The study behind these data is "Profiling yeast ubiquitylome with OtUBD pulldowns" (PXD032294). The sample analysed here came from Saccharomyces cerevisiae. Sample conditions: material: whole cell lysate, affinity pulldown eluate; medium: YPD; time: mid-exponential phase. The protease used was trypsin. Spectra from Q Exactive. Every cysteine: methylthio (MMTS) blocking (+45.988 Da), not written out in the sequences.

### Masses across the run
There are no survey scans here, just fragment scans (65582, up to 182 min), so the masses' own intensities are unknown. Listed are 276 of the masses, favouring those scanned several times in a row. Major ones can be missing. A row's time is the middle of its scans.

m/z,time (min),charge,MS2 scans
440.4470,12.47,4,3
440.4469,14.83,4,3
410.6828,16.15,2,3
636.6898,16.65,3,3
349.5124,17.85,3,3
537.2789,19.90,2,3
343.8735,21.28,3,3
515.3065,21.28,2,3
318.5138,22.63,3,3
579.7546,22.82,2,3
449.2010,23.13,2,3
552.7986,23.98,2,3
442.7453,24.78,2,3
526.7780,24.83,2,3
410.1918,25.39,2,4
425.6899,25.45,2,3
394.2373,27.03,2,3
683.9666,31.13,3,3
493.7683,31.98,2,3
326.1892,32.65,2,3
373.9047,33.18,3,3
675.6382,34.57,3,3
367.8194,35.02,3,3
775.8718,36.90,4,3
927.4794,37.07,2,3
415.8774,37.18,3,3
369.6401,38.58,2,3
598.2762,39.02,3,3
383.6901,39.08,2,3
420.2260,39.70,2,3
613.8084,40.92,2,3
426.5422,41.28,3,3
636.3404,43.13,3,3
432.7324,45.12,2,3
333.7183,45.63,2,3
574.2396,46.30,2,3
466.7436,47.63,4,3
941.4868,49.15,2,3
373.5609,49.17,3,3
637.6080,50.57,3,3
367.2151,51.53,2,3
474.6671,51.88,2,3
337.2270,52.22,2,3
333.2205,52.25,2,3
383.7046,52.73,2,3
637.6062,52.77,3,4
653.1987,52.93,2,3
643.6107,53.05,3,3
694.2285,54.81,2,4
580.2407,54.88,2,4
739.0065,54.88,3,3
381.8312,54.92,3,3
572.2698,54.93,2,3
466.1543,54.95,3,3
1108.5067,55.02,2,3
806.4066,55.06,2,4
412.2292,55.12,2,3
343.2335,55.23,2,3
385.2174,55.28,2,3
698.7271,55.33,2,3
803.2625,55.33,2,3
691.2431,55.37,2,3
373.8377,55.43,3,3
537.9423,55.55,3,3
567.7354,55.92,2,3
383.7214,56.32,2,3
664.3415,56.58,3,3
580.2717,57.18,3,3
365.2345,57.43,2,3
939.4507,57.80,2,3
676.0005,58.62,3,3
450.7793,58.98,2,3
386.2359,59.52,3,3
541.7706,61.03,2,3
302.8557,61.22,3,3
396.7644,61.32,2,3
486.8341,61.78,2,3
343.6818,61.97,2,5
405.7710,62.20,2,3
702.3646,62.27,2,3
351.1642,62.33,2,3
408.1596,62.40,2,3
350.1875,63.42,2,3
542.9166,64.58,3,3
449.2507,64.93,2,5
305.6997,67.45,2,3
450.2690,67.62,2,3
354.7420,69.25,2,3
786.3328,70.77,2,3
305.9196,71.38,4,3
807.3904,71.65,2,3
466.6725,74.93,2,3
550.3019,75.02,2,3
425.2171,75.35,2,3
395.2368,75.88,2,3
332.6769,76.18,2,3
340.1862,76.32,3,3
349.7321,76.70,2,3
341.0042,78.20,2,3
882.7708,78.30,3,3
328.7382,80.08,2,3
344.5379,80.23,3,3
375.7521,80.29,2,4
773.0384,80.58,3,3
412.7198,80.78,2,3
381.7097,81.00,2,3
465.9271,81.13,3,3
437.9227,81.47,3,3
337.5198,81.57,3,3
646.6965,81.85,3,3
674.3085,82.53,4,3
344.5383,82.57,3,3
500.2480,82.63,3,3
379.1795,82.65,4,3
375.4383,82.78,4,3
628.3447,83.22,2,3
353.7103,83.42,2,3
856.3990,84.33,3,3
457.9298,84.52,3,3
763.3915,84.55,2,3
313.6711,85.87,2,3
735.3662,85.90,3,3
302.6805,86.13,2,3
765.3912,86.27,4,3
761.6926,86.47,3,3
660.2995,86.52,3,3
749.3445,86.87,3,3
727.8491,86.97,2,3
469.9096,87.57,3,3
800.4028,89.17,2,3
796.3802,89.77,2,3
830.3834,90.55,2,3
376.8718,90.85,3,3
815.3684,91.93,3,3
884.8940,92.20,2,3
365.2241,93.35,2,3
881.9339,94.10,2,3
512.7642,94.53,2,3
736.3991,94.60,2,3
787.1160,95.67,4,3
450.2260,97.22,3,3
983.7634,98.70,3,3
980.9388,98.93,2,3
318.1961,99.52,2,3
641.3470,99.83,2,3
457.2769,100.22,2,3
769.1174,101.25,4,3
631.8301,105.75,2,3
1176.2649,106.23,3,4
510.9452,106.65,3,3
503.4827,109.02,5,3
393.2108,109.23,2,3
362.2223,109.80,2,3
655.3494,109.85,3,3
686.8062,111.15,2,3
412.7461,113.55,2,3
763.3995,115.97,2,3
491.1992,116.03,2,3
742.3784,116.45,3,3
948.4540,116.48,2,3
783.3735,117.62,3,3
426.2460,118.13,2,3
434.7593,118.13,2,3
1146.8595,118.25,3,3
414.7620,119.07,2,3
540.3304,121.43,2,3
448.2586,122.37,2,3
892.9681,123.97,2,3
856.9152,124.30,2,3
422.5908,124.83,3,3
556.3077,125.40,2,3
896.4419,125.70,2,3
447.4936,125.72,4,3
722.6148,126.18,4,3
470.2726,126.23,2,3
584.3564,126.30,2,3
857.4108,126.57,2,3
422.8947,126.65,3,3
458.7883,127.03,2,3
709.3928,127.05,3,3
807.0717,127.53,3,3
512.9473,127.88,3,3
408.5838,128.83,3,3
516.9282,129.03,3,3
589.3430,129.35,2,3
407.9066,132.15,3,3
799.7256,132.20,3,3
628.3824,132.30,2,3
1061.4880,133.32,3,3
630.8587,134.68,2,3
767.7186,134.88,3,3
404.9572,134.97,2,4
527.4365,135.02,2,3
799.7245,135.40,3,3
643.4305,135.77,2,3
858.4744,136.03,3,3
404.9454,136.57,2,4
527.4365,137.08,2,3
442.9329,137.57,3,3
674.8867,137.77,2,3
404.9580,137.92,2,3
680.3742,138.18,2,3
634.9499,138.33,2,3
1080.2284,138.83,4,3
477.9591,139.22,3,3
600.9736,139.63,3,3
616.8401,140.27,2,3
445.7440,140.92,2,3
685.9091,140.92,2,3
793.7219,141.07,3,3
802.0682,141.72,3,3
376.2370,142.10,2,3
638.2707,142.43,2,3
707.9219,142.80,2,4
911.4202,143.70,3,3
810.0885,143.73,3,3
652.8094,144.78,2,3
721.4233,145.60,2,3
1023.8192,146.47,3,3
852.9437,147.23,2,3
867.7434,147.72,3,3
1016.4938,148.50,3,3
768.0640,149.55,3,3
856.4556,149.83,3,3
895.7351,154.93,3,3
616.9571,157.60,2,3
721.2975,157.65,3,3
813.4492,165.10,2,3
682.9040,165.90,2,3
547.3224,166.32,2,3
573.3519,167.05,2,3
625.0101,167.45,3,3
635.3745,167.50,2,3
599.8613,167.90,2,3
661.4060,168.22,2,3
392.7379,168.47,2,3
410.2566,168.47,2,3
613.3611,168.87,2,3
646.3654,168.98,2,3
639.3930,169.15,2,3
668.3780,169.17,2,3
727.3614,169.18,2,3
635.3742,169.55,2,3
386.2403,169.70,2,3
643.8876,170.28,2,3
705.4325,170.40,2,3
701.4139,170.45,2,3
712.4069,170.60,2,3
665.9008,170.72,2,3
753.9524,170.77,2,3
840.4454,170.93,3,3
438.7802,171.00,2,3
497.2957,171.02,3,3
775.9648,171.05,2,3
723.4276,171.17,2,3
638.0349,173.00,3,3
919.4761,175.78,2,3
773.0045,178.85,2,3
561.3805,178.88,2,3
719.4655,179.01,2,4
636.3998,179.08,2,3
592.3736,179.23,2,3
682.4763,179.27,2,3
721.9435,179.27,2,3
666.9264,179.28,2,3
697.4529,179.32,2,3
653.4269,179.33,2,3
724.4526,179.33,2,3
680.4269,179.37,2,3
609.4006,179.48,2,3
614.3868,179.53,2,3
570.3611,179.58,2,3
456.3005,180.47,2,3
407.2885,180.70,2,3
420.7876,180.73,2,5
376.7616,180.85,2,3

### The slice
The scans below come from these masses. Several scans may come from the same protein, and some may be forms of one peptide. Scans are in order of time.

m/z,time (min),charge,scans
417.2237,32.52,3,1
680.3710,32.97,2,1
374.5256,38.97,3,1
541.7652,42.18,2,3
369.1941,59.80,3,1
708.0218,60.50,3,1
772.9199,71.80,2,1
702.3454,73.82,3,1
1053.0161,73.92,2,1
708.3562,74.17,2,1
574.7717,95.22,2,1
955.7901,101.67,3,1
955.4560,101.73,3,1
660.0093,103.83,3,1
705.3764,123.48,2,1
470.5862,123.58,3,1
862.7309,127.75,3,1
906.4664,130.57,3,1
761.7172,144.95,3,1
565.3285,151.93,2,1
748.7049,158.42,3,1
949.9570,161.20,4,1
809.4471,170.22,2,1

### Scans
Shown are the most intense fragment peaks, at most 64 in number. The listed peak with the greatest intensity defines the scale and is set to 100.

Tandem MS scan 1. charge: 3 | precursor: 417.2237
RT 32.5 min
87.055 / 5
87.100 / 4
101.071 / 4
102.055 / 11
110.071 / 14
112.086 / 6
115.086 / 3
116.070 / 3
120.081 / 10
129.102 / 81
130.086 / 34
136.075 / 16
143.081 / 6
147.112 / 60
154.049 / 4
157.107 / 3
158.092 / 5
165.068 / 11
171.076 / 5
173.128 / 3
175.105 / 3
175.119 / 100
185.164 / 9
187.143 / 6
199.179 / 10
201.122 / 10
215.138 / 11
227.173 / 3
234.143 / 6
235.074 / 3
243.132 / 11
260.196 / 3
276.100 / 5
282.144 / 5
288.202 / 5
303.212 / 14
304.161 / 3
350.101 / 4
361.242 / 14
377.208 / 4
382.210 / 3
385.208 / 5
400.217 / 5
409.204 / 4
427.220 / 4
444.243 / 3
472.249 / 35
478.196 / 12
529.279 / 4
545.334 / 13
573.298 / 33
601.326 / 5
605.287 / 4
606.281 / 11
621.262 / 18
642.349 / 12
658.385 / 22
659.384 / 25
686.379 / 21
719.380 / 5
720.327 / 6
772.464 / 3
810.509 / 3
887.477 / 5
Peptide: KSM[Oxidation]DINELKR, 99%
Explained peaks:
87.055 / 5 imm(N)
87.100 / 4 n/a
101.071 / 4 n/a
102.055 / 11 imm(E)
110.071 / 14 n/a
112.086 / 6 imm(R-NH3)
115.086 / 3 n/a
116.070 / 3 n/a
120.081 / 10 n/a
129.102 / 81 n/a
130.086 / 34 n/a
136.075 / 16 n/a
143.081 / 6 n/a
147.112 / 60 n/a
154.049 / 4 n/a
157.107 / 3 y1-H2O
158.092 / 5 y1-NH3
165.068 / 11 n/a
171.076 / 5 n/a
173.128 / 3 n/a
175.105 / 3 n/a
175.119 / 100 y1
185.164 / 9 n/a
187.143 / 6 n/a
199.179 / 10 n/a
201.122 / 10 n/a
215.138 / 11 n/a
227.173 / 3 n/a
234.143 / 6 n/a
235.074 / 3 n/a
243.132 / 11 n/a
260.196 / 3 n/a
276.100 / 5 n/a
282.144 / 5 n/a
288.202 / 5 n/a
303.212 / 14 y2
304.161 / 3 n/a
350.101 / 4 internal SM[Oxidation]D
361.242 / 14 n/a
377.208 / 4 n/a
382.210 / 3 n/a
385.208 / 5 n/a
400.217 / 5 n/a
409.204 / 4 n/a
427.220 / 4 n/a
444.243 / 3 y7 2+
472.249 / 35 n/a
478.196 / 12 b4
529.279 / 4 b9-H2O 2+
545.334 / 13 y4
573.298 / 33 n/a
601.326 / 5 n/a
605.287 / 4 n/a
606.281 / 11 n/a
621.262 / 18 n/a
642.349 / 12 y5-NH3
658.385 / 22 n/a
659.384 / 25 y5
686.379 / 21 n/a
719.380 / 5 n/a
720.327 / 6 n/a
772.464 / 3 y6
810.509 / 3 n/a
887.477 / 5 y7

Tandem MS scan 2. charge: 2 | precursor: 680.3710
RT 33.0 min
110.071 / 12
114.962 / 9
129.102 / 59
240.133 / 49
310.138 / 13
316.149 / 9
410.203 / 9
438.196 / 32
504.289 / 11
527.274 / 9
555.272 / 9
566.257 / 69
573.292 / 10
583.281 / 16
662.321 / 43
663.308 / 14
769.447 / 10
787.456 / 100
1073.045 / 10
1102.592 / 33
Peptide: EKSEVPLGHVHK, 60%
Explained peaks:
110.071 / 12 imm(H)
114.962 / 9 n/a
129.102 / 59 y1-H2O
240.133 / 49 b2-H2O
310.138 / 13 n/a
316.149 / 9 internal SEV
410.203 / 9 n/a
438.196 / 32 n/a
504.289 / 11 n/a
527.274 / 9 n/a
555.272 / 9 b5-H2O
566.257 / 69 n/a
573.292 / 10 b5
583.281 / 16 n/a
662.321 / 43 n/a
663.308 / 14 n/a
769.447 / 10 n/a
787.456 / 100 y7
1073.045 / 10 n/a
1102.592 / 33 y10

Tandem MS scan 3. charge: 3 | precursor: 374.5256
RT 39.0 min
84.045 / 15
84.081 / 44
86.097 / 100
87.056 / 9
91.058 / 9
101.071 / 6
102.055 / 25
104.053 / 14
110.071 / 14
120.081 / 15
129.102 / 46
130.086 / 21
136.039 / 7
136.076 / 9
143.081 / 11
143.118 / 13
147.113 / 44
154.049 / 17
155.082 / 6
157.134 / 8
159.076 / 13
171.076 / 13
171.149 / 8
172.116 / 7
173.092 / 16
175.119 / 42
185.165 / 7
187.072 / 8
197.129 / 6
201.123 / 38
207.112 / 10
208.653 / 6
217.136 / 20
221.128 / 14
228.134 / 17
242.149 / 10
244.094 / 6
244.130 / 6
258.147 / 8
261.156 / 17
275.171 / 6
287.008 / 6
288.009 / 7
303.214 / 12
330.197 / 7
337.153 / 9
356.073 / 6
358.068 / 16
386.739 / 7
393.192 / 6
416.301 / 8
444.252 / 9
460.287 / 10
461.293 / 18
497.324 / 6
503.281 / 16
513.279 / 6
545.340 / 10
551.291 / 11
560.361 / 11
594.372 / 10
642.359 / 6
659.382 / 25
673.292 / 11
Against scan 1, this peptide measures about 128.09 Da lighter. The peaks in common include scan 1's y1, y2, y4, y5 and y7 2+.
Peptide: SM[Oxidation]DINELKR, 99%
Explained peaks:
84.045 / 15 imm(E-H2O)
84.081 / 44 imm(K-NH3)
86.097 / 100 imm(L/I)
87.056 / 9 imm(N)
91.058 / 9 n/a
101.071 / 6 n/a
102.055 / 25 imm(E)
104.053 / 14 imm(M)
110.071 / 14 n/a
120.081 / 15 n/a
129.102 / 46 n/a
130.086 / 21 n/a
136.039 / 7 n/a
136.076 / 9 n/a
143.081 / 11 n/a
143.118 / 13 n/a
147.113 / 44 n/a
154.049 / 17 n/a
155.082 / 6 n/a
157.134 / 8 n/a
159.076 / 13 n/a
171.076 / 13 b2-CH4SO
171.149 / 8 n/a
172.116 / 7 n/a
173.092 / 16 n/a
175.119 / 42 y1
185.165 / 7 n/a
187.072 / 8 n/a
197.129 / 6 n/a
201.123 / 38 n/a
207.112 / 10 n/a
208.653 / 6 y3 2+
217.136 / 20 n/a
221.128 / 14 n/a
228.134 / 17 n/a
242.149 / 10 n/a
244.094 / 6 n/a
244.130 / 6 n/a
258.147 / 8 n/a
261.156 / 17 n/a
275.171 / 6 n/a
287.008 / 6 n/a
288.009 / 7 n/a
303.214 / 12 y2
330.197 / 7 y5 2+
337.153 / 9 n/a
356.073 / 6 n/a
358.068 / 16 n/a
386.739 / 7 y6 2+
393.192 / 6 n/a
416.301 / 8 y3
444.252 / 9 y7 2+
460.287 / 10 n/a
461.293 / 18 n/a
497.324 / 6 n/a
503.281 / 16 n/a
513.279 / 6 n/a
545.340 / 10 y4
551.291 / 11 n/a
560.361 / 11 n/a
594.372 / 10 n/a
642.359 / 6 y5-NH3
659.382 / 25 y5
673.292 / 11 n/a

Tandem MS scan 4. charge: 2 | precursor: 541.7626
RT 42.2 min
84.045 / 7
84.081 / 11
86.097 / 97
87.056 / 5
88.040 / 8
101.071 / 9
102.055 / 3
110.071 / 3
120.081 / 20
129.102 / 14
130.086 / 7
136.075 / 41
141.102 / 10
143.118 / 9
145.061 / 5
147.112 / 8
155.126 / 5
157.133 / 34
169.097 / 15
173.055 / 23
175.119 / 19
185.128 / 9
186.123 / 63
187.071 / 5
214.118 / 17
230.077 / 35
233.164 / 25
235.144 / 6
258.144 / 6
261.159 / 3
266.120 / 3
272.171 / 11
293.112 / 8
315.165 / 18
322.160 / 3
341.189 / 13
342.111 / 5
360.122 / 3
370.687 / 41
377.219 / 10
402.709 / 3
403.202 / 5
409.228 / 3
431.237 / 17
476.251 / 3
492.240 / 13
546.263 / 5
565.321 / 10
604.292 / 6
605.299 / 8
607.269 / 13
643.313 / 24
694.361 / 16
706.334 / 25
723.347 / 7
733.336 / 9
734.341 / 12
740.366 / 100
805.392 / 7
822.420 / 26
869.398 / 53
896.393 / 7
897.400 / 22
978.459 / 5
Peptide: NVYVDDTTR, 90%
Explained peaks:
84.045 / 7 n/a
84.081 / 11 n/a
86.097 / 97 n/a
87.056 / 5 a1
88.040 / 8 imm(D)
101.071 / 9 n/a
102.055 / 3 n/a
110.071 / 3 n/a
120.081 / 20 n/a
129.102 / 14 n/a
130.086 / 7 n/a
136.075 / 41 imm(Y)
141.102 / 10 n/a
143.118 / 9 n/a
145.061 / 5 n/a
147.112 / 8 n/a
155.126 / 5 n/a
157.133 / 34 n/a
169.097 / 15 n/a
173.055 / 23 n/a
175.119 / 19 y1
185.128 / 9 n/a
186.123 / 63 a2
187.071 / 5 n/a
214.118 / 17 b2
230.077 / 35 n/a
233.164 / 25 n/a
235.144 / 6 n/a
258.144 / 6 n/a
261.159 / 3 n/a
266.120 / 3 n/a
272.171 / 11 n/a
293.112 / 8 n/a
315.165 / 18 n/a
322.160 / 3 n/a
341.189 / 13 n/a
342.111 / 5 n/a
360.122 / 3 n/a
370.687 / 41 n/a
377.219 / 10 n/a
402.709 / 3 n/a
403.202 / 5 n/a
409.228 / 3 n/a
431.237 / 17 n/a
476.251 / 3 b4
492.240 / 13 y4
546.263 / 5 n/a
565.321 / 10 n/a
604.292 / 6 n/a
605.299 / 8 n/a
607.269 / 13 y5
643.313 / 24 n/a
694.361 / 16 n/a
706.334 / 25 y6
723.347 / 7 n/a
733.336 / 9 n/a
734.341 / 12 n/a
740.366 / 100 n/a
805.392 / 7 n/a
822.420 / 26 n/a
869.398 / 53 y7
896.393 / 7 n/a
897.400 / 22 n/a
978.459 / 5 n/a

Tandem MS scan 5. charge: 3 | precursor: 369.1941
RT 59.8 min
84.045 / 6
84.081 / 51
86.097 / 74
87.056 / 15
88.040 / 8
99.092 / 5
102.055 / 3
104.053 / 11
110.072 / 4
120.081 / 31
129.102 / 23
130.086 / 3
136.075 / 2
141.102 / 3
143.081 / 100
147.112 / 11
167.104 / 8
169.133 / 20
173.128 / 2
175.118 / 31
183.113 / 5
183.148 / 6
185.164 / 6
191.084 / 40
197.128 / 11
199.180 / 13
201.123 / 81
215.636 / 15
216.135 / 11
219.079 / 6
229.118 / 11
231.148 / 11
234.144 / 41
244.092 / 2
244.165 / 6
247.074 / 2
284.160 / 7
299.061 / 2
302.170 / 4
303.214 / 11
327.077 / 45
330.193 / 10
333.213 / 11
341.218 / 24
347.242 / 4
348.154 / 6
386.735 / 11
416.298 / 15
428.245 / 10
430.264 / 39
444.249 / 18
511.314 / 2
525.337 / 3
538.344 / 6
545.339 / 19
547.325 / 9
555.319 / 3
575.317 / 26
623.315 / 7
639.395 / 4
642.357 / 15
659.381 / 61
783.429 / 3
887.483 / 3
Compared with scan 3, the neutral mass is about 15.99 Da lighter. Recurring here: scan 3's y1, y2, y3, y4, y5, y5 2+, y6 2+ and y7 2+.
Peptide: SMDINELKR, 99%
Explained peaks:
84.045 / 6 imm(E-H2O)
84.081 / 51 imm(K-NH3)
86.097 / 74 imm(L/I)
87.056 / 15 imm(N)
88.040 / 8 imm(D)
99.092 / 5 n/a
102.055 / 3 imm(E)
104.053 / 11 imm(M)
110.072 / 4 n/a
120.081 / 31 n/a
129.102 / 23 n/a
130.086 / 3 n/a
136.075 / 2 n/a
141.102 / 3 n/a
143.081 / 100 n/a
147.112 / 11 n/a
167.104 / 8 n/a
169.133 / 20 n/a
173.128 / 2 n/a
175.118 / 31 y1
183.113 / 5 n/a
183.148 / 6 n/a
185.164 / 6 n/a
191.084 / 40 a2
197.128 / 11 n/a
199.180 / 13 n/a
201.123 / 81 n/a
215.636 / 15 n/a
216.135 / 11 n/a
219.079 / 6 b2
229.118 / 11 n/a
231.148 / 11 n/a
234.144 / 41 n/a
244.092 / 2 n/a
244.165 / 6 n/a
247.074 / 2 n/a
284.160 / 7 n/a
299.061 / 2 n/a
302.170 / 4 n/a
303.214 / 11 y2
327.077 / 45 n/a
330.193 / 10 y5 2+
333.213 / 11 n/a
341.218 / 24 n/a
347.242 / 4 n/a
348.154 / 6 n/a
386.735 / 11 y6 2+
416.298 / 15 y3
428.245 / 10 n/a
430.264 / 39 n/a
444.249 / 18 y7 2+
511.314 / 2 n/a
525.337 / 3 n/a
538.344 / 6 n/a
545.339 / 19 y4
547.325 / 9 n/a
555.319 / 3 n/a
575.317 / 26 n/a
623.315 / 7 n/a
639.395 / 4 n/a
642.357 / 15 y5-NH3
659.381 / 61 y5
783.429 / 3 n/a
887.483 / 3 y7

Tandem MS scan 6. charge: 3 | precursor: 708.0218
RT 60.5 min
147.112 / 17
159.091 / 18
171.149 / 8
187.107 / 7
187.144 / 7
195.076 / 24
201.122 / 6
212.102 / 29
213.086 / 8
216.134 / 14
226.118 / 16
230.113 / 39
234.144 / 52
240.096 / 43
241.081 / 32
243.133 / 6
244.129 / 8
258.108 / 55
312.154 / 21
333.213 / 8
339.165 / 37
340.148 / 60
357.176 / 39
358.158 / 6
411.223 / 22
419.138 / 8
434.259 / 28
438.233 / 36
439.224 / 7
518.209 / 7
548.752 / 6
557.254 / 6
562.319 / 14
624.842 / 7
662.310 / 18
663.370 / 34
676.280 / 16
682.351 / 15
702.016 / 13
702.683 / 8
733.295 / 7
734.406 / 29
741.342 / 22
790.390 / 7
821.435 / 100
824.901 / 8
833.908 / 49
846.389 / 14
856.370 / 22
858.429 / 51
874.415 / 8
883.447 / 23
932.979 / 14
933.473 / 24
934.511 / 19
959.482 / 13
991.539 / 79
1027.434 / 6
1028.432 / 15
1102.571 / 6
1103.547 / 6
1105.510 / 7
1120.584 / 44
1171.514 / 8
Peptide: QEVVSTDDKEGLSATQTVSK, 99%
Explained peaks:
147.112 / 17 y1
159.091 / 18 n/a
171.149 / 8 n/a
187.107 / 7 internal VS
187.144 / 7 n/a
195.076 / 24 n/a
201.122 / 6 internal LS
212.102 / 29 n/a
213.086 / 8 n/a
216.134 / 14 y2-H2O
226.118 / 16 n/a
230.113 / 39 a2
234.144 / 52 y2
240.096 / 43 b2-H2O
241.081 / 32 b2-NH3
243.133 / 6 n/a
244.129 / 8 internal DK
258.108 / 55 b2
312.154 / 21 n/a
333.213 / 8 y3
339.165 / 37 b3-H2O
340.148 / 60 b3-NH3
357.176 / 39 b3
358.158 / 6 n/a
411.223 / 22 y8 2+
419.138 / 8 internal STDD
434.259 / 28 y4
438.233 / 36 b4-H2O
439.224 / 7 b4-NH3
518.209 / 7 n/a
548.752 / 6 n/a
557.254 / 6 b10-H2O 2+
562.319 / 14 y5
624.842 / 7 y12 2+
662.310 / 18 n/a
663.370 / 34 y6
676.280 / 16 n/a
682.351 / 15 y13 2+
702.016 / 13 precursor-H2O 3+
702.683 / 8 n/a
733.295 / 7 n/a
734.406 / 29 y7
741.342 / 22 b7-H2O
790.390 / 7 y15 2+
821.435 / 100 y8
824.901 / 8 y16-H2O 2+
833.908 / 49 y16 2+
846.389 / 14 n/a
856.370 / 22 b8-H2O
858.429 / 51 n/a
874.415 / 8 n/a
883.447 / 23 y17 2+
932.979 / 14 y18 2+
933.473 / 24 y18 2+ isotope
934.511 / 19 y9
959.482 / 13 n/a
991.539 / 79 y10
1027.434 / 6 n/a
1028.432 / 15 n/a
1102.571 / 6 y11-H2O
1103.547 / 6 y11-NH3
1105.510 / 7 n/a
1120.584 / 44 y11
1171.514 / 8 b11-NH3

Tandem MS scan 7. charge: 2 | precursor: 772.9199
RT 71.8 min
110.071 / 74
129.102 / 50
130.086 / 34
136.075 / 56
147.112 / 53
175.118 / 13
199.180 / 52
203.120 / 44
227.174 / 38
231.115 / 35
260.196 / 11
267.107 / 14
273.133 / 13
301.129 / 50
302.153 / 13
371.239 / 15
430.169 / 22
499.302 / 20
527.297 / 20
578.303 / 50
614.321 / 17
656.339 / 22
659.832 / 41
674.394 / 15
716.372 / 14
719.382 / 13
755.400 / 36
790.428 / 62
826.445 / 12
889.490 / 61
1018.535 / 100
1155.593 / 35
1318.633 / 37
Peptide: ILYHEVAQETTLK, 99%
Explained peaks:
110.071 / 74 imm(H)
129.102 / 50 y1-H2O
130.086 / 34 y1-NH3
136.075 / 56 imm(Y)
147.112 / 53 y1
175.118 / 13 n/a
199.180 / 52 a2
203.120 / 44 n/a
227.174 / 38 b2
231.115 / 35 n/a
260.196 / 11 y2
267.107 / 14 internal HE
273.133 / 13 internal YH-CO
301.129 / 50 internal YH
302.153 / 13 n/a
371.239 / 15 n/a
430.169 / 22 internal YHE
499.302 / 20 a4
527.297 / 20 b4
578.303 / 50 y10 2+
614.321 / 17 n/a
656.339 / 22 b5
659.832 / 41 y11 2+
674.394 / 15 n/a
716.372 / 14 y12 2+
719.382 / 13 y6
755.400 / 36 b6
790.428 / 62 y7
826.445 / 12 b7
889.490 / 61 y8
1018.535 / 100 y9
1155.593 / 35 y10
1318.633 / 37 n/a

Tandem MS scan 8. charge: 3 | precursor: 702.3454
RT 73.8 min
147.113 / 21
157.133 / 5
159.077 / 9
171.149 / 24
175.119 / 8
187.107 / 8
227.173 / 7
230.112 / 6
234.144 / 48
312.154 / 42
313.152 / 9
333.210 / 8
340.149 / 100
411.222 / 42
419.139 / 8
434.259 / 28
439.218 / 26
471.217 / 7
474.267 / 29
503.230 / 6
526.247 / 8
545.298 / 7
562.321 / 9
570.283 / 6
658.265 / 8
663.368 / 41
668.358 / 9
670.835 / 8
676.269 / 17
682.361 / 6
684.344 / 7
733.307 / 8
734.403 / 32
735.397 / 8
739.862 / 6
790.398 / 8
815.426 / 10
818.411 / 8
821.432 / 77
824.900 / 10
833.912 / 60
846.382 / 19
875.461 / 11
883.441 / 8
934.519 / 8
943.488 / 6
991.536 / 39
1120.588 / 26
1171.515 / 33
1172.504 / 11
Compared with scan 6, this peptide measures about 17.03 Da lighter. Recurring here: that scan's y8 2+, y9, y10, y11, y13 2+, y15 2+, y16 2+ and y17 2+. Shifted by that mass: that scan's b3 to 340.149.
Peptide: [Gln->pyro-Glu]-QEVVSTDDKEGLSATQTVSK, 99%
Explained peaks:
147.113 / 21 y1
157.133 / 5 n/a
159.077 / 9 internal SA
171.149 / 24 n/a
175.119 / 8 n/a
187.107 / 8 internal VS
227.173 / 7 n/a
230.112 / 6 internal TQ
234.144 / 48 y2
312.154 / 42 a3
313.152 / 9 n/a
333.210 / 8 y3
340.149 / 100 b3
411.222 / 42 y8 2+
419.139 / 8 internal STDD
434.259 / 28 y4
439.218 / 26 b4
471.217 / 7 n/a
474.267 / 29 n/a
503.230 / 6 n/a
526.247 / 8 b5
545.298 / 7 y5-NH3
562.321 / 9 y5
570.283 / 6 n/a
658.265 / 8 n/a
663.368 / 41 y6
668.358 / 9 n/a
670.835 / 8 n/a
676.269 / 17 n/a
682.361 / 6 y13 2+
684.344 / 7 n/a
733.307 / 8 n/a
734.403 / 32 y7
735.397 / 8 n/a
739.862 / 6 y14 2+
790.398 / 8 y15 2+
815.426 / 10 n/a
818.411 / 8 n/a
821.432 / 77 y8
824.900 / 10 y16-H2O 2+
833.912 / 60 y16 2+
846.382 / 19 n/a
875.461 / 11 n/a
883.441 / 8 y17 2+
934.519 / 8 y9
943.488 / 6 n/a
991.536 / 39 y10
1120.588 / 26 y11
1171.515 / 33 b11
1172.504 / 11 n/a

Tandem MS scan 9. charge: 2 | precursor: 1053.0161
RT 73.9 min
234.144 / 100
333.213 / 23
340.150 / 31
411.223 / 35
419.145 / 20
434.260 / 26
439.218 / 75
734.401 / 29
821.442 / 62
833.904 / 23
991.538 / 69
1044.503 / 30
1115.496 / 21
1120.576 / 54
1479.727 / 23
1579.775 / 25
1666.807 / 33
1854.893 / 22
Same neutral mass as scan 8, in a different charge state and at about the same time. The peaks in common include that scan's b4, y2, y3, y4, y7, y10, y11 and y16 2+.
Peptide: [Gln->pyro-Glu]-QEVVSTDDKEGLSATQTVSK, 99%
Explained peaks:
234.144 / 100 y2
333.213 / 23 y3
340.150 / 31 b3
411.223 / 35 a4
419.145 / 20 n/a
434.260 / 26 y4
439.218 / 75 b4
734.401 / 29 y7
821.442 / 62 n/a
833.904 / 23 y16 2+
991.538 / 69 y10
1044.503 / 30 precursor-NH3 2+
1115.496 / 21 n/a
1120.576 / 54 y11
1479.727 / 23 n/a
1579.775 / 25 y15
1666.807 / 33 y16
1854.893 / 22 n/a

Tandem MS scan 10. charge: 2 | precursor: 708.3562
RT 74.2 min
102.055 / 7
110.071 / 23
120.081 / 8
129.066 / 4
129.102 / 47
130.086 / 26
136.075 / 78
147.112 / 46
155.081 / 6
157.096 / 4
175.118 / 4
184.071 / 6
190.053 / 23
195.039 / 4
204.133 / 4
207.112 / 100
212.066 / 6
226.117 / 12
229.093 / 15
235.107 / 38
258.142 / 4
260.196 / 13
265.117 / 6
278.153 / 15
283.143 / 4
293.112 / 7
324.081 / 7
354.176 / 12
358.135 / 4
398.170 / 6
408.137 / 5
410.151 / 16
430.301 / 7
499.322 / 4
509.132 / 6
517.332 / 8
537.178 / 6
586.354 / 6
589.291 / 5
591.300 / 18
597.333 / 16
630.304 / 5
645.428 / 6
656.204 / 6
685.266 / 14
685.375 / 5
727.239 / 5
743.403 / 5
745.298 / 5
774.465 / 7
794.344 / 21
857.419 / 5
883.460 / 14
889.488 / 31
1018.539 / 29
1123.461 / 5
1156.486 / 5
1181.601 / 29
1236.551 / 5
Peptide: SFYEDEKSGLIK, 99%
Explained peaks:
102.055 / 7 imm(E)
110.071 / 23 n/a
120.081 / 8 imm(F)
129.066 / 4 n/a
129.102 / 47 y1-H2O
130.086 / 26 y1-NH3
136.075 / 78 imm(Y)
147.112 / 46 y1
155.081 / 6 n/a
157.096 / 4 n/a
175.118 / 4 n/a
184.071 / 6 n/a
190.053 / 23 n/a
195.039 / 4 n/a
204.133 / 4 n/a
207.112 / 100 a2
212.066 / 6 n/a
226.117 / 12 n/a
229.093 / 15 n/a
235.107 / 38 b2
258.142 / 4 internal EK
260.196 / 13 y2
265.117 / 6 internal YE-CO
278.153 / 15 n/a
283.143 / 4 n/a
293.112 / 7 internal YE
324.081 / 7 n/a
354.176 / 12 n/a
358.135 / 4 n/a
398.170 / 6 b3
408.137 / 5 internal YED
410.151 / 16 n/a
430.301 / 7 y4
499.322 / 4 y5-H2O
509.132 / 6 n/a
517.332 / 8 y5
537.178 / 6 internal YEDE
586.354 / 6 n/a
589.291 / 5 n/a
591.300 / 18 y10 2+
597.333 / 16 n/a
630.304 / 5 n/a
645.428 / 6 y6
656.204 / 6 n/a
685.266 / 14 n/a
685.375 / 5 n/a
727.239 / 5 n/a
743.403 / 5 n/a
745.298 / 5 n/a
774.465 / 7 y7
794.344 / 21 n/a
857.419 / 5 n/a
883.460 / 14 n/a
889.488 / 31 y8
1018.539 / 29 y9
1123.461 / 5 n/a
1156.486 / 5 n/a
1181.601 / 29 y10
1236.551 / 5 n/a

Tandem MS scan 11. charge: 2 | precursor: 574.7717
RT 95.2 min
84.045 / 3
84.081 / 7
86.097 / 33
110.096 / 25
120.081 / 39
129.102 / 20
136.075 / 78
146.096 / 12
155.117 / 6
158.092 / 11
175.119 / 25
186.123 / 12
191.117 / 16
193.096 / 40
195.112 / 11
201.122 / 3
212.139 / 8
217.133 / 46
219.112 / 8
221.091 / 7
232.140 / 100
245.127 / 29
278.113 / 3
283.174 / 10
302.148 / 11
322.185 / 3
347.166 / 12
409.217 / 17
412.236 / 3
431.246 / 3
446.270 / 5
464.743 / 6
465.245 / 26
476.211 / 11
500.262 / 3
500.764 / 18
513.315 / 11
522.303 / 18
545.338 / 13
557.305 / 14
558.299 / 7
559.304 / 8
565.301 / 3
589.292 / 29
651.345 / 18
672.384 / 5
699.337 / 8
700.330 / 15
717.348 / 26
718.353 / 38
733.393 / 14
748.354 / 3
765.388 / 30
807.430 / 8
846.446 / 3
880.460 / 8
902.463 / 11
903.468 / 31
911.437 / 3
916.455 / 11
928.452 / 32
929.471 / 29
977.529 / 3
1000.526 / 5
Peptide: GYYNELSFR, 99%
Explained peaks:
84.045 / 3 imm(E-H2O)
84.081 / 7 n/a
86.097 / 33 imm(L/I)
110.096 / 25 n/a
120.081 / 39 imm(F)
129.102 / 20 n/a
136.075 / 78 imm(Y)
146.096 / 12 n/a
155.117 / 6 n/a
158.092 / 11 y1-NH3
175.119 / 25 y1
186.123 / 12 n/a
191.117 / 16 n/a
193.096 / 40 a2
195.112 / 11 n/a
201.122 / 3 n/a
212.139 / 8 n/a
217.133 / 46 n/a
219.112 / 8 n/a
221.091 / 7 b2
232.140 / 100 n/a
245.127 / 29 n/a
278.113 / 3 n/a
283.174 / 10 n/a
302.148 / 11 n/a
322.185 / 3 y2
347.166 / 12 n/a
409.217 / 17 y3
412.236 / 3 n/a
431.246 / 3 n/a
446.270 / 5 n/a
464.743 / 6 n/a
465.245 / 26 n/a
476.211 / 11 n/a
500.262 / 3 n/a
500.764 / 18 n/a
513.315 / 11 n/a
522.303 / 18 y4
545.338 / 13 n/a
557.305 / 14 n/a
558.299 / 7 n/a
559.304 / 8 n/a
565.301 / 3 n/a
589.292 / 29 n/a
651.345 / 18 y5
672.384 / 5 n/a
699.337 / 8 n/a
700.330 / 15 n/a
717.348 / 26 n/a
718.353 / 38 n/a
733.393 / 14 n/a
748.354 / 3 y6-NH3
765.388 / 30 y6
807.430 / 8 n/a
846.446 / 3 n/a
880.460 / 8 n/a
902.463 / 11 n/a
903.468 / 31 n/a
911.437 / 3 n/a
916.455 / 11 n/a
928.452 / 32 y7
929.471 / 29 n/a
977.529 / 3 n/a
1000.526 / 5 n/a

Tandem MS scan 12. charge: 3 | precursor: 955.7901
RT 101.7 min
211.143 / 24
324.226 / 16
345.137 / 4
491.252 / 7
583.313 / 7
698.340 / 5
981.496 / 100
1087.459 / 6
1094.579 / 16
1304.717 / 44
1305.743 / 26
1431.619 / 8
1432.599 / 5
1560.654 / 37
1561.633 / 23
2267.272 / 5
Peptide: GGAGDEEDRSITNEEPIIPSVDEHGLK at M+1, 85%; GGAGDEEDRSITN[Deamidated]EEPIIPSVDEHGLK, 5%
The extra dalton could be deamidation or an isotope peak.
Explained peaks for the first candidate:
211.143 / 24 internal PI
324.226 / 16 internal PII
345.137 / 4 internal TNE
491.252 / 7 y9 2+
583.313 / 7 y5
698.340 / 5 y6
981.496 / 100 y9
1087.459 / 6 b11
1094.579 / 16 y10
1304.717 / 44 y12
1305.743 / 26 n/a
1431.619 / 8 n/a
1432.599 / 5 n/a
1560.654 / 37 b15
1561.633 / 23 n/a
2267.272 / 5 n/a

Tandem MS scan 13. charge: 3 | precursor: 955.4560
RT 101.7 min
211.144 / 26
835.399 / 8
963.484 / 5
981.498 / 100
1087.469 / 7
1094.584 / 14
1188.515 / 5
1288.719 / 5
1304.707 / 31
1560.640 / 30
Peptide: GGAGDEEDRSITNEEPIIPSVDEHGLK, 60%
Explained peaks:
211.144 / 26 internal PI
835.399 / 8 n/a
963.484 / 5 y9-H2O
981.498 / 100 y9
1087.469 / 7 b11
1094.584 / 14 y10
1188.515 / 5 b12
1288.719 / 5 n/a
1304.707 / 31 y12
1560.640 / 30 b15

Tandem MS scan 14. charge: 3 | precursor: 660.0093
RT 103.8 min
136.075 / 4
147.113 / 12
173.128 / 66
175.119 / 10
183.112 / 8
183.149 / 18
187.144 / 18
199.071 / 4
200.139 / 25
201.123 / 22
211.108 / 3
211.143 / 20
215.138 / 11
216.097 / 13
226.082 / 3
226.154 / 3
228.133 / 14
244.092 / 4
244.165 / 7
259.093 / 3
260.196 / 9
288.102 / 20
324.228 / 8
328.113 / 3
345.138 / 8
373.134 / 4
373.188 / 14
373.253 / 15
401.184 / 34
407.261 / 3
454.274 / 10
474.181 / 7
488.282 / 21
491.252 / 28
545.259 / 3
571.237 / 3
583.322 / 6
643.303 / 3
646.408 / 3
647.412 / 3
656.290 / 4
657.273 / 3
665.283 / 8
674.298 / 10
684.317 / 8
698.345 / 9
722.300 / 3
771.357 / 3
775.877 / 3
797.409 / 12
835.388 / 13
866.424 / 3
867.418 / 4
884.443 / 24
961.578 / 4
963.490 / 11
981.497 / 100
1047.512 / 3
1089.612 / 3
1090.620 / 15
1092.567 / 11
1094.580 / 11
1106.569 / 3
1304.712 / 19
Peptide: SITNEEPIIPSVDEHGLK, 99%
Explained peaks:
136.075 / 4 n/a
147.113 / 12 y1
173.128 / 66 a2
175.119 / 10 n/a
183.112 / 8 b2-H2O
183.149 / 18 internal PI-CO
187.144 / 18 internal IT-CO
199.071 / 4 n/a
200.139 / 25 n/a
201.123 / 22 b2
211.108 / 3 n/a
211.143 / 20 internal PI
215.138 / 11 internal IT
216.097 / 13 internal TN
226.082 / 3 internal NE-H2O
226.154 / 3 n/a
228.133 / 14 n/a
244.092 / 4 internal NE
244.165 / 7 n/a
259.093 / 3 internal EE
260.196 / 9 y2
288.102 / 20 n/a
324.228 / 8 internal PII
328.113 / 3 n/a
345.138 / 8 internal TNE
373.134 / 4 internal NEE
373.188 / 14 n/a
373.253 / 15 n/a
401.184 / 34 n/a
407.261 / 3 n/a
454.274 / 10 y4
474.181 / 7 internal TNEE
488.282 / 21 n/a
491.252 / 28 y9 2+
545.259 / 3 b5
571.237 / 3 n/a
583.322 / 6 y5
643.303 / 3 n/a
646.408 / 3 n/a
647.412 / 3 n/a
656.290 / 4 b6-H2O
657.273 / 3 b6-NH3
665.283 / 8 internal PSVDEH
674.298 / 10 b6
684.317 / 8 n/a
698.345 / 9 y6
722.300 / 3 n/a
771.357 / 3 b7
775.877 / 3 n/a
797.409 / 12 y7
835.388 / 13 n/a
866.424 / 3 b8-H2O
867.418 / 4 b8-NH3
884.443 / 24 b8
961.578 / 4 n/a
963.490 / 11 y9-H2O
981.497 / 100 y9
1047.512 / 3 n/a
1089.612 / 3 n/a
1090.620 / 15 n/a
1092.567 / 11 n/a
1094.580 / 11 b10
1106.569 / 3 n/a
1304.712 / 19 y12

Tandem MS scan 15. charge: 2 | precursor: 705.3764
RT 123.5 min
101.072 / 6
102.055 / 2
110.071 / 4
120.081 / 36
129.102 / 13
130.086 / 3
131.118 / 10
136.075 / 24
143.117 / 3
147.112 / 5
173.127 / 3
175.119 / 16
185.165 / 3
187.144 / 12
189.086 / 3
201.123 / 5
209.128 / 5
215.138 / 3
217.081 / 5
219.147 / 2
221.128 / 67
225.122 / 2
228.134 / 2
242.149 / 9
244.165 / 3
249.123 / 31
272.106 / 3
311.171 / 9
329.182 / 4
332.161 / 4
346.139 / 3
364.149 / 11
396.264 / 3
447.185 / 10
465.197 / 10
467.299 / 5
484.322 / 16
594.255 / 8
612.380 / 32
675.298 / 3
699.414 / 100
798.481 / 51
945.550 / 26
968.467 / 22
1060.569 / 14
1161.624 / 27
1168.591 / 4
Peptide: TFTDFVSGAPIVR, 99%
Explained peaks:
101.072 / 6 n/a
102.055 / 2 n/a
110.071 / 4 n/a
120.081 / 36 imm(F)
129.102 / 13 n/a
130.086 / 3 n/a
131.118 / 10 n/a
136.075 / 24 n/a
143.117 / 3 n/a
147.112 / 5 n/a
173.127 / 3 n/a
175.119 / 16 y1
185.165 / 3 n/a
187.144 / 12 n/a
189.086 / 3 internal TD-CO
201.123 / 5 n/a
209.128 / 5 n/a
215.138 / 3 n/a
217.081 / 5 internal TD
219.147 / 2 n/a
221.128 / 67 a2
225.122 / 2 n/a
228.134 / 2 n/a
242.149 / 9 n/a
244.165 / 3 n/a
249.123 / 31 b2
272.106 / 3 n/a
311.171 / 9 n/a
329.182 / 4 n/a
332.161 / 4 b3-H2O
346.139 / 3 internal FTD-H2O
364.149 / 11 internal FTD
396.264 / 3 n/a
447.185 / 10 b4-H2O
465.197 / 10 b4
467.299 / 5 y4-NH3
484.322 / 16 y4
594.255 / 8 b5-H2O
612.380 / 32 y6
675.298 / 3 n/a
699.414 / 100 y7
798.481 / 51 y8
945.550 / 26 y9
968.467 / 22 n/a
1060.569 / 14 y10
1161.624 / 27 y11
1168.591 / 4 n/a

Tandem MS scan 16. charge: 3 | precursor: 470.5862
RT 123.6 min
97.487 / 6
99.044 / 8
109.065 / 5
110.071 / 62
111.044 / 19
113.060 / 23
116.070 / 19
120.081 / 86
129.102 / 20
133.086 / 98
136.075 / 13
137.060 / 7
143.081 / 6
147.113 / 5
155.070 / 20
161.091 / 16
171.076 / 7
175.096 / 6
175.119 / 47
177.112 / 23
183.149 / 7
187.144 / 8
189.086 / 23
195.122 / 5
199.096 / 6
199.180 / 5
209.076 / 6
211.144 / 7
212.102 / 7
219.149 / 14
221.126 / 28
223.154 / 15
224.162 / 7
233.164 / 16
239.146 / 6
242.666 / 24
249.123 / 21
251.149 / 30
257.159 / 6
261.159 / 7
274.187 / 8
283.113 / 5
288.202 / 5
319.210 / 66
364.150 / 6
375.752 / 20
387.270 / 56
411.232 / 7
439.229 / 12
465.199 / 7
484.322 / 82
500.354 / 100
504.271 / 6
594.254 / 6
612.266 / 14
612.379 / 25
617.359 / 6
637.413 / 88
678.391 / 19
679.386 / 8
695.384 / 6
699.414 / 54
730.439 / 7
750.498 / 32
The same neutral mass as scan 15, in a different charge state and at about the same time. The peaks in common include scan 15's b2, b4, y1, y4, y6 and y7.
Peptide: TFTDFVSGAPIVR, 99%
Explained peaks:
97.487 / 6 n/a
99.044 / 8 n/a
109.065 / 5 n/a
110.071 / 62 n/a
111.044 / 19 n/a
113.060 / 23 n/a
116.070 / 19 n/a
120.081 / 86 imm(F)
129.102 / 20 n/a
133.086 / 98 n/a
136.075 / 13 n/a
137.060 / 7 n/a
143.081 / 6 n/a
147.113 / 5 n/a
155.070 / 20 n/a
161.091 / 16 n/a
171.076 / 7 n/a
175.096 / 6 n/a
175.119 / 47 y1
177.112 / 23 n/a
183.149 / 7 n/a
187.144 / 8 n/a
189.086 / 23 n/a
195.122 / 5 n/a
199.096 / 6 n/a
199.180 / 5 n/a
209.076 / 6 n/a
211.144 / 7 n/a
212.102 / 7 n/a
219.149 / 14 n/a
221.126 / 28 a2
223.154 / 15 n/a
224.162 / 7 n/a
233.164 / 16 n/a
239.146 / 6 n/a
242.666 / 24 y4 2+
249.123 / 21 b2
251.149 / 30 n/a
257.159 / 6 y2-NH3
261.159 / 7 n/a
274.187 / 8 y2
283.113 / 5 n/a
288.202 / 5 n/a
319.210 / 66 n/a
364.150 / 6 internal FTD
375.752 / 20 n/a
387.270 / 56 y3
411.232 / 7 n/a
439.229 / 12 n/a
465.199 / 7 b4
484.322 / 82 y4
500.354 / 100 n/a
504.271 / 6 n/a
594.254 / 6 b5-H2O
612.266 / 14 b5
612.379 / 25 y6
617.359 / 6 n/a
637.413 / 88 n/a
678.391 / 19 n/a
679.386 / 8 n/a
695.384 / 6 n/a
699.414 / 54 y7
730.439 / 7 n/a
750.498 / 32 n/a

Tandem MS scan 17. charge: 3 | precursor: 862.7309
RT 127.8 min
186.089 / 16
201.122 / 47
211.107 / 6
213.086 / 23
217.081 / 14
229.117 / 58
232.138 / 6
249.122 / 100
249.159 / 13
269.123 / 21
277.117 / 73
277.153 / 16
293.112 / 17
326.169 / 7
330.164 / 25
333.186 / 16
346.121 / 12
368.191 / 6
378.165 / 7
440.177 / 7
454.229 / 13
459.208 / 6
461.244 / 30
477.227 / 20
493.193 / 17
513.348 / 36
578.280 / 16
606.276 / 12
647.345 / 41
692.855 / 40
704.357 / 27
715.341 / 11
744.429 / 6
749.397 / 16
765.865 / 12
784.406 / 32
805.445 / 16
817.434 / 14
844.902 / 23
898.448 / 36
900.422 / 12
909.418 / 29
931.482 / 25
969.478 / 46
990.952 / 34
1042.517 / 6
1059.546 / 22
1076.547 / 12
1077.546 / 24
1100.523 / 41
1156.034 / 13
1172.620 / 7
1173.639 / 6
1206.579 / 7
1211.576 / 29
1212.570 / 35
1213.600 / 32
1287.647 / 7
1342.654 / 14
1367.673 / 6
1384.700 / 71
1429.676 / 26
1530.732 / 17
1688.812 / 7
Peptide: FETDLYESATSELMANHSVQTGR, 99%
Explained peaks:
186.089 / 16 n/a
201.122 / 47 internal DL-CO
211.107 / 6 n/a
213.086 / 23 n/a
217.081 / 14 internal TD
229.117 / 58 internal DL
232.138 / 6 y2
249.122 / 100 a2
249.159 / 13 internal LY-CO
269.123 / 21 n/a
277.117 / 73 b2
277.153 / 16 internal LY
293.112 / 17 internal YE
326.169 / 7 n/a
330.164 / 25 internal TDL
333.186 / 16 y3
346.121 / 12 internal ETD
368.191 / 6 n/a
378.165 / 7 b3
440.177 / 7 n/a
454.229 / 13 n/a
459.208 / 6 internal ETDL
461.244 / 30 y4
477.227 / 20 n/a
493.193 / 17 b4
513.348 / 36 n/a
578.280 / 16 a5
606.276 / 12 b5
647.345 / 41 y6
692.855 / 40 n/a
704.357 / 27 n/a
715.341 / 11 y13 2+
744.429 / 6 n/a
749.397 / 16 n/a
765.865 / 12 y14 2+
784.406 / 32 y7
805.445 / 16 n/a
817.434 / 14 n/a
844.902 / 23 y16 2+
898.448 / 36 y8
900.422 / 12 y17-H2O 2+
909.418 / 29 y17 2+
931.482 / 25 n/a
969.478 / 46 y9
990.952 / 34 y18 2+
1042.517 / 6 n/a
1059.546 / 22 n/a
1076.547 / 12 n/a
1077.546 / 24 n/a
1100.523 / 41 y10
1156.034 / 13 n/a
1172.620 / 7 n/a
1173.639 / 6 n/a
1206.579 / 7 n/a
1211.576 / 29 n/a
1212.570 / 35 n/a
1213.600 / 32 y11
1287.647 / 7 n/a
1342.654 / 14 y12
1367.673 / 6 n/a
1384.700 / 71 n/a
1429.676 / 26 y13
1530.732 / 17 y14
1688.812 / 7 y16

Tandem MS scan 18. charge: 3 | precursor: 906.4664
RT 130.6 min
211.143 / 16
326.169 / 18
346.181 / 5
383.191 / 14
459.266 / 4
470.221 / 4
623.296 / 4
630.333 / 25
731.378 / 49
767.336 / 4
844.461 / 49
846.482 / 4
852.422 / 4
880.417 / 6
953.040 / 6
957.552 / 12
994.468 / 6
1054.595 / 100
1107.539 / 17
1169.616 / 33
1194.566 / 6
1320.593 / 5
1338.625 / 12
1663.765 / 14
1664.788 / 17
Peptide: SPASSEAHLNLSSGPIDPILTGNIGNR, 99%
Explained peaks:
211.143 / 16 internal PI
326.169 / 18 internal PID
346.181 / 5 y3
383.191 / 14 internal GPID
459.266 / 4 y4
470.221 / 4 n/a
623.296 / 4 n/a
630.333 / 25 y6
731.378 / 49 y7
767.336 / 4 b8
844.461 / 49 y8
846.482 / 4 n/a
852.422 / 4 a9
880.417 / 6 b9
953.040 / 6 n/a
957.552 / 12 y9
994.468 / 6 b10
1054.595 / 100 y10
1107.539 / 17 b11
1169.616 / 33 y11
1194.566 / 6 b12
1320.593 / 5 b14-H2O
1338.625 / 12 b14
1663.765 / 14 b17
1664.788 / 17 n/a

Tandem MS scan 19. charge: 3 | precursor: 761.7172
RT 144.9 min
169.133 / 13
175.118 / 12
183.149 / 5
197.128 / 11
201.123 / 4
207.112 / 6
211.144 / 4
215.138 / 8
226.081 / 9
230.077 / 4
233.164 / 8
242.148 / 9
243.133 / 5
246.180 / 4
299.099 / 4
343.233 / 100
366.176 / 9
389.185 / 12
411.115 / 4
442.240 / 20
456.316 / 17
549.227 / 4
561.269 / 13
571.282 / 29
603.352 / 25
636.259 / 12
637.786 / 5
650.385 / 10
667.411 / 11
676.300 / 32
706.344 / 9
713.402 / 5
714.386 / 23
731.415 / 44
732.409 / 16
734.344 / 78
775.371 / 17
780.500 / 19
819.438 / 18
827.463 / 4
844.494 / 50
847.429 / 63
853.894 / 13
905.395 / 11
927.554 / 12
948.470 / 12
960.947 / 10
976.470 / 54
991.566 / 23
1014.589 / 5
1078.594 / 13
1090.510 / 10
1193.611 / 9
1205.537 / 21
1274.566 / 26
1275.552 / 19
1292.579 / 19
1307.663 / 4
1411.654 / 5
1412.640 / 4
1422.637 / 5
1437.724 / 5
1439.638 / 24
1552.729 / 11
Peptide: RGIDEYLENDSFLQM[Oxidation]IPVK, 99%
Explained peaks:
169.133 / 13 internal PV-CO
175.118 / 12 n/a
183.149 / 5 internal IP-CO
197.128 / 11 internal PV
201.123 / 4 n/a
207.112 / 6 n/a
211.144 / 4 internal IP
215.138 / 8 internal LE-CO
226.081 / 9 n/a
230.077 / 4 internal ND
233.164 / 8 n/a
242.148 / 9 internal LQ
243.133 / 5 internal LE
246.180 / 4 y2
299.099 / 4 n/a
343.233 / 100 y3
366.176 / 9 n/a
389.185 / 12 internal LQM[Oxidation]
411.115 / 4 n/a
442.240 / 20 b4
456.316 / 17 y4
549.227 / 4 n/a
561.269 / 13 n/a
571.282 / 29 b5
603.352 / 25 y5
636.259 / 12 n/a
637.786 / 5 b11-H2O 2+
650.385 / 10 n/a
667.411 / 11 y6-CH4SO
676.300 / 32 n/a
706.344 / 9 n/a
713.402 / 5 n/a
714.386 / 23 y6-NH3
731.415 / 44 y6
732.409 / 16 n/a
734.344 / 78 b6
775.371 / 17 n/a
780.500 / 19 y7-CH4SO
819.438 / 18 a7
827.463 / 4 y7-NH3
844.494 / 50 y7
847.429 / 63 b7
853.894 / 13 n/a
905.395 / 11 n/a
927.554 / 12 n/a
948.470 / 12 a8
960.947 / 10 n/a
976.470 / 54 b8
991.566 / 23 y8
1014.589 / 5 y9-CH4SO
1078.594 / 13 y9
1090.510 / 10 b9
1193.611 / 9 y10
1205.537 / 21 b10
1274.566 / 26 b11-H2O
1275.552 / 19 b11-NH3
1292.579 / 19 b11
1307.663 / 4 y11
1411.654 / 5 a12
1412.640 / 4 n/a
1422.637 / 5 n/a
1437.724 / 5 n/a
1439.638 / 24 b12
1552.729 / 11 b13

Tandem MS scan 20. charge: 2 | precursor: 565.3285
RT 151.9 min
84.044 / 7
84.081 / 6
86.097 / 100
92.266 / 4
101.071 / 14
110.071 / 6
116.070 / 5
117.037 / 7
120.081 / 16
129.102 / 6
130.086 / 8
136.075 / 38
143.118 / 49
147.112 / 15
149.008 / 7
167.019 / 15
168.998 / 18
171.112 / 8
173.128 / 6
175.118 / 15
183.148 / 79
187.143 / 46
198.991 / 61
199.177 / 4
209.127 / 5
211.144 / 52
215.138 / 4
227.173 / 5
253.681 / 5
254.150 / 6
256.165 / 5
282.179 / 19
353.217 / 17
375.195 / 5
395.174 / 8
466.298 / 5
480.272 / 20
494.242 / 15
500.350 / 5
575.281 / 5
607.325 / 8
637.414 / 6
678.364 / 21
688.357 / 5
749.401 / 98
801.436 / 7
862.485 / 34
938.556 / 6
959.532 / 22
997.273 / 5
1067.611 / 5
Peptide: GIPLAAIVCVK, 99%
Explained peaks:
84.044 / 7 n/a
84.081 / 6 imm(K-NH3)
86.097 / 100 imm(L/I)
92.266 / 4 n/a
101.071 / 14 n/a
110.071 / 6 n/a
116.070 / 5 n/a
117.037 / 7 n/a
120.081 / 16 n/a
129.102 / 6 y1-H2O
130.086 / 8 y1-NH3
136.075 / 38 n/a
143.118 / 49 a2
147.112 / 15 y1
149.008 / 7 n/a
167.019 / 15 n/a
168.998 / 18 n/a
171.112 / 8 b2
173.128 / 6 n/a
175.118 / 15 n/a
183.148 / 79 internal IP-CO
187.143 / 46 n/a
198.991 / 61 n/a
199.177 / 4 n/a
209.127 / 5 n/a
211.144 / 52 internal IP
215.138 / 4 n/a
227.173 / 5 n/a
253.681 / 5 n/a
254.150 / 6 n/a
256.165 / 5 internal LAA
282.179 / 19 internal PLA
353.217 / 17 internal PLAA
375.195 / 5 n/a
395.174 / 8 y3
466.298 / 5 internal PLAAI
480.272 / 20 y9 2+
494.242 / 15 y4
500.350 / 5 n/a
575.281 / 5 n/a
607.325 / 8 y5
637.414 / 6 n/a
678.364 / 21 y6
688.357 / 5 n/a
749.401 / 98 y7
801.436 / 7 n/a
862.485 / 34 y8
938.556 / 6 n/a
959.532 / 22 y9
997.273 / 5 n/a
1067.611 / 5 n/a

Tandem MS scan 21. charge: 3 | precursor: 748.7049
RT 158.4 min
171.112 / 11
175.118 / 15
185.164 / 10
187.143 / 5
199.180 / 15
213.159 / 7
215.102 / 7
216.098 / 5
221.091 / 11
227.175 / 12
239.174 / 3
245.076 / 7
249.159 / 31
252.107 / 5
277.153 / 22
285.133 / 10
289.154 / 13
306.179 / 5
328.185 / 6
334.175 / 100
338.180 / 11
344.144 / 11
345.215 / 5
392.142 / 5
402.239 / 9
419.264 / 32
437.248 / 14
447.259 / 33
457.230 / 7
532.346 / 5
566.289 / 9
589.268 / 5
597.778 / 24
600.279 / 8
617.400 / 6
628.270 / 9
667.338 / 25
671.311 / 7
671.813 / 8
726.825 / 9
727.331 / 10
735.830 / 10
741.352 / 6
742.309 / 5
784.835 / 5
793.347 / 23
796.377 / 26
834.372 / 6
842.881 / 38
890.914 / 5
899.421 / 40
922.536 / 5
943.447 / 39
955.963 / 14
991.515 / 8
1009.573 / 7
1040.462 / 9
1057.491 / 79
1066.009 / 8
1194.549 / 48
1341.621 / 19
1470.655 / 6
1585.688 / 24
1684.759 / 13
Peptide: LGYLIVDEFHNFETEVYR, 99%
Explained peaks:
171.112 / 11 b2
175.118 / 15 y1
185.164 / 10 internal IV-CO
187.143 / 5 n/a
199.180 / 15 internal LI-CO
213.159 / 7 internal IV
215.102 / 7 internal VD
216.098 / 5 n/a
221.091 / 11 internal GY
227.175 / 12 internal LI
239.174 / 3 n/a
245.076 / 7 internal DE
249.159 / 31 internal YL-CO
252.107 / 5 internal HN
277.153 / 22 internal YL
285.133 / 10 internal FH
289.154 / 13 n/a
306.179 / 5 a3
328.185 / 6 internal IVD
334.175 / 100 b3
338.180 / 11 y2
344.144 / 11 internal VDE
345.215 / 5 n/a
392.142 / 5 internal DEF
402.239 / 9 n/a
419.264 / 32 a4
437.248 / 14 y3
447.259 / 33 b4
457.230 / 7 internal IVDE
532.346 / 5 n/a
566.289 / 9 y4
589.268 / 5 y9-NH3 2+
597.778 / 24 y9 2+
600.279 / 8 n/a
617.400 / 6 n/a
628.270 / 9 n/a
667.338 / 25 y5
671.311 / 7 y10 2+
671.813 / 8 y10 2+ isotope
726.825 / 9 y11-H2O 2+
727.331 / 10 y11-H2O 2+ isotope
735.830 / 10 y11 2+
741.352 / 6 n/a
742.309 / 5 n/a
784.835 / 5 y12-NH3 2+
793.347 / 23 y12 2+
796.377 / 26 y6
834.372 / 6 y13-NH3 2+
842.881 / 38 y13 2+
890.914 / 5 y14-NH3 2+
899.421 / 40 y14 2+
922.536 / 5 n/a
943.447 / 39 y7
955.963 / 14 y15 2+
991.515 / 8 n/a
1009.573 / 7 n/a
1040.462 / 9 y8-NH3
1057.491 / 79 y8
1066.009 / 8 y17 2+
1194.549 / 48 y9
1341.621 / 19 y10
1470.655 / 6 y11
1585.688 / 24 y12
1684.759 / 13 y13

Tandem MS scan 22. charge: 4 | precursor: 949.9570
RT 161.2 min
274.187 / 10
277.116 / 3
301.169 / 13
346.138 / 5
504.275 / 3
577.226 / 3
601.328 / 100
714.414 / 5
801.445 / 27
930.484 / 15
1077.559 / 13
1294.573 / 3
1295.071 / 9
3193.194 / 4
Peptide: ANFDEFESALNNKNDLVHCPSITLFESIPTEVR at M+1, 85%
Explained peaks:
274.187 / 10 y2
277.116 / 3 internal EF
301.169 / 13 y5 2+
346.138 / 5 n/a
504.275 / 3 y4
577.226 / 3 b5
601.328 / 100 y5
714.414 / 5 y6
801.445 / 27 y7
930.484 / 15 y8
1077.559 / 13 y9
1294.573 / 3 b23-H2O 2+
1295.071 / 9 b23-NH3 2+
3193.194 / 4 n/a

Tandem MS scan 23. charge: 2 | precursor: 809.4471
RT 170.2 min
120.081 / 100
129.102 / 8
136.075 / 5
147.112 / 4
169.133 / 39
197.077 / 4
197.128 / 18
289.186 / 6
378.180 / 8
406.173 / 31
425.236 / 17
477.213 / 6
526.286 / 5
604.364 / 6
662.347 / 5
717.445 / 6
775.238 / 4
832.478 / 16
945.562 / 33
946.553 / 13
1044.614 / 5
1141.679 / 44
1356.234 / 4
Peptide: [Gln->pyro-Glu]-QFFAPVIDITTLAAK, 99%
Explained peaks:
120.081 / 100 imm(F)
129.102 / 8 y1-H2O
136.075 / 5 n/a
147.112 / 4 y1
169.133 / 39 internal PV-CO
197.077 / 4 n/a
197.128 / 18 internal PV
289.186 / 6 y3
378.180 / 8 a3
406.173 / 31 b3
425.236 / 17 internal PVID
477.213 / 6 b4
526.286 / 5 n/a
604.364 / 6 y6
662.347 / 5 n/a
717.445 / 6 y7
775.238 / 4 n/a
832.478 / 16 y8
945.562 / 33 y9
946.553 / 13 n/a
1044.614 / 5 y10
1141.679 / 44 y11
1356.234 / 4 n/a

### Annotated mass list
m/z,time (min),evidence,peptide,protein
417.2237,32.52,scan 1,KSM[Oxidation]DINELKR,YRF1-5 (or a close relative)
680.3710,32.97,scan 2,EKSEVPLGHVHK (uncertain),"YRF1-5 (or a close relative), if the peptide is right"
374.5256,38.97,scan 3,SM[Oxidation]DINELKR,YRF1-5 (or a close relative)
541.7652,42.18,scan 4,NVYVDDTTR,YRF1-5 (or a close relative)
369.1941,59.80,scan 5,SMDINELKR,YRF1-5 (or a close relative)
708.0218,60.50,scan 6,QEVVSTDDKEGLSATQTVSK,URA5
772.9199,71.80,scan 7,ILYHEVAQETTLK,YRF1-5 (or a close relative)
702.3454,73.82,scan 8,[Gln->pyro-Glu]-QEVVSTDDKEGLSATQTVSK,URA5
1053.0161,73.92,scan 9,[Gln->pyro-Glu]-QEVVSTDDKEGLSATQTVSK,URA5
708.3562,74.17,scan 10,SFYEDEKSGLIK,YRF1-5 (or a close relative)
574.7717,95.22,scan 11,GYYNELSFR,YRF1-5 (or a close relative)
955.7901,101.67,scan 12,GGAGDEEDRSITNEEPIIPSVDEHGLK at M+1,YRF1-5 (or a close relative)
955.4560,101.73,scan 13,GGAGDEEDRSITNEEPIIPSVDEHGLK (uncertain),"YRF1-5 (or a close relative), if the peptide is right"
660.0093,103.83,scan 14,SITNEEPIIPSVDEHGLK,YRF1-5 (or a close relative)
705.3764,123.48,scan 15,TFTDFVSGAPIVR,YRF1-5 (or a close relative)
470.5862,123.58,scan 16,TFTDFVSGAPIVR,YRF1-5 (or a close relative)
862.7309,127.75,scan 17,FETDLYESATSELMANHSVQTGR,YRF1-5 (or a close relative)
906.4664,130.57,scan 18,SPASSEAHLNLSSGPIDPILTGNIGNR,KSP1
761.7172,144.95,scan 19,RGIDEYLENDSFLQM[Oxidation]IPVK,YRF1-5 (or a close relative)
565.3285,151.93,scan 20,GIPLAAIVCVK,URA5 (or a close relative)
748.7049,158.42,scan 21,LGYLIVDEFHNFETEVYR,YRF1-5 (or a close relative)
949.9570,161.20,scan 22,ANFDEFESALNNKNDLVHCPSITLFESIPTEVR at M+1,YRF1-5 (or a close relative)
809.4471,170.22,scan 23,[Gln->pyro-Glu]-QFFAPVIDITTLAAK,TDA5

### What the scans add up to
- Scans 1, 3, 4, 5, 7, 10, 11, 12, 14, 15, 16, 17, 19, 21 and 22: 13 peptides of Y' element ATP-dependent helicase protein 1 copy 5 (YRF1-5, P0CX21). These scans cover residues 12-56, 143-151, 172-184, 282-308, 360-372, 445-463, 526-534, 667-689, 914-931 and 976-985 of its 1796 residues. Each could also come from a close relative. Scans 2 and 13 may belong here too.
- Scans 6, 8, 9 and 20: 2 peptides of Orotate phosphoribosyltransferase 1 (URA5, P13298). These scans cover residues 78-88 and 165-184 of its 226 residues. 1 of the peptides could also come from a close relative.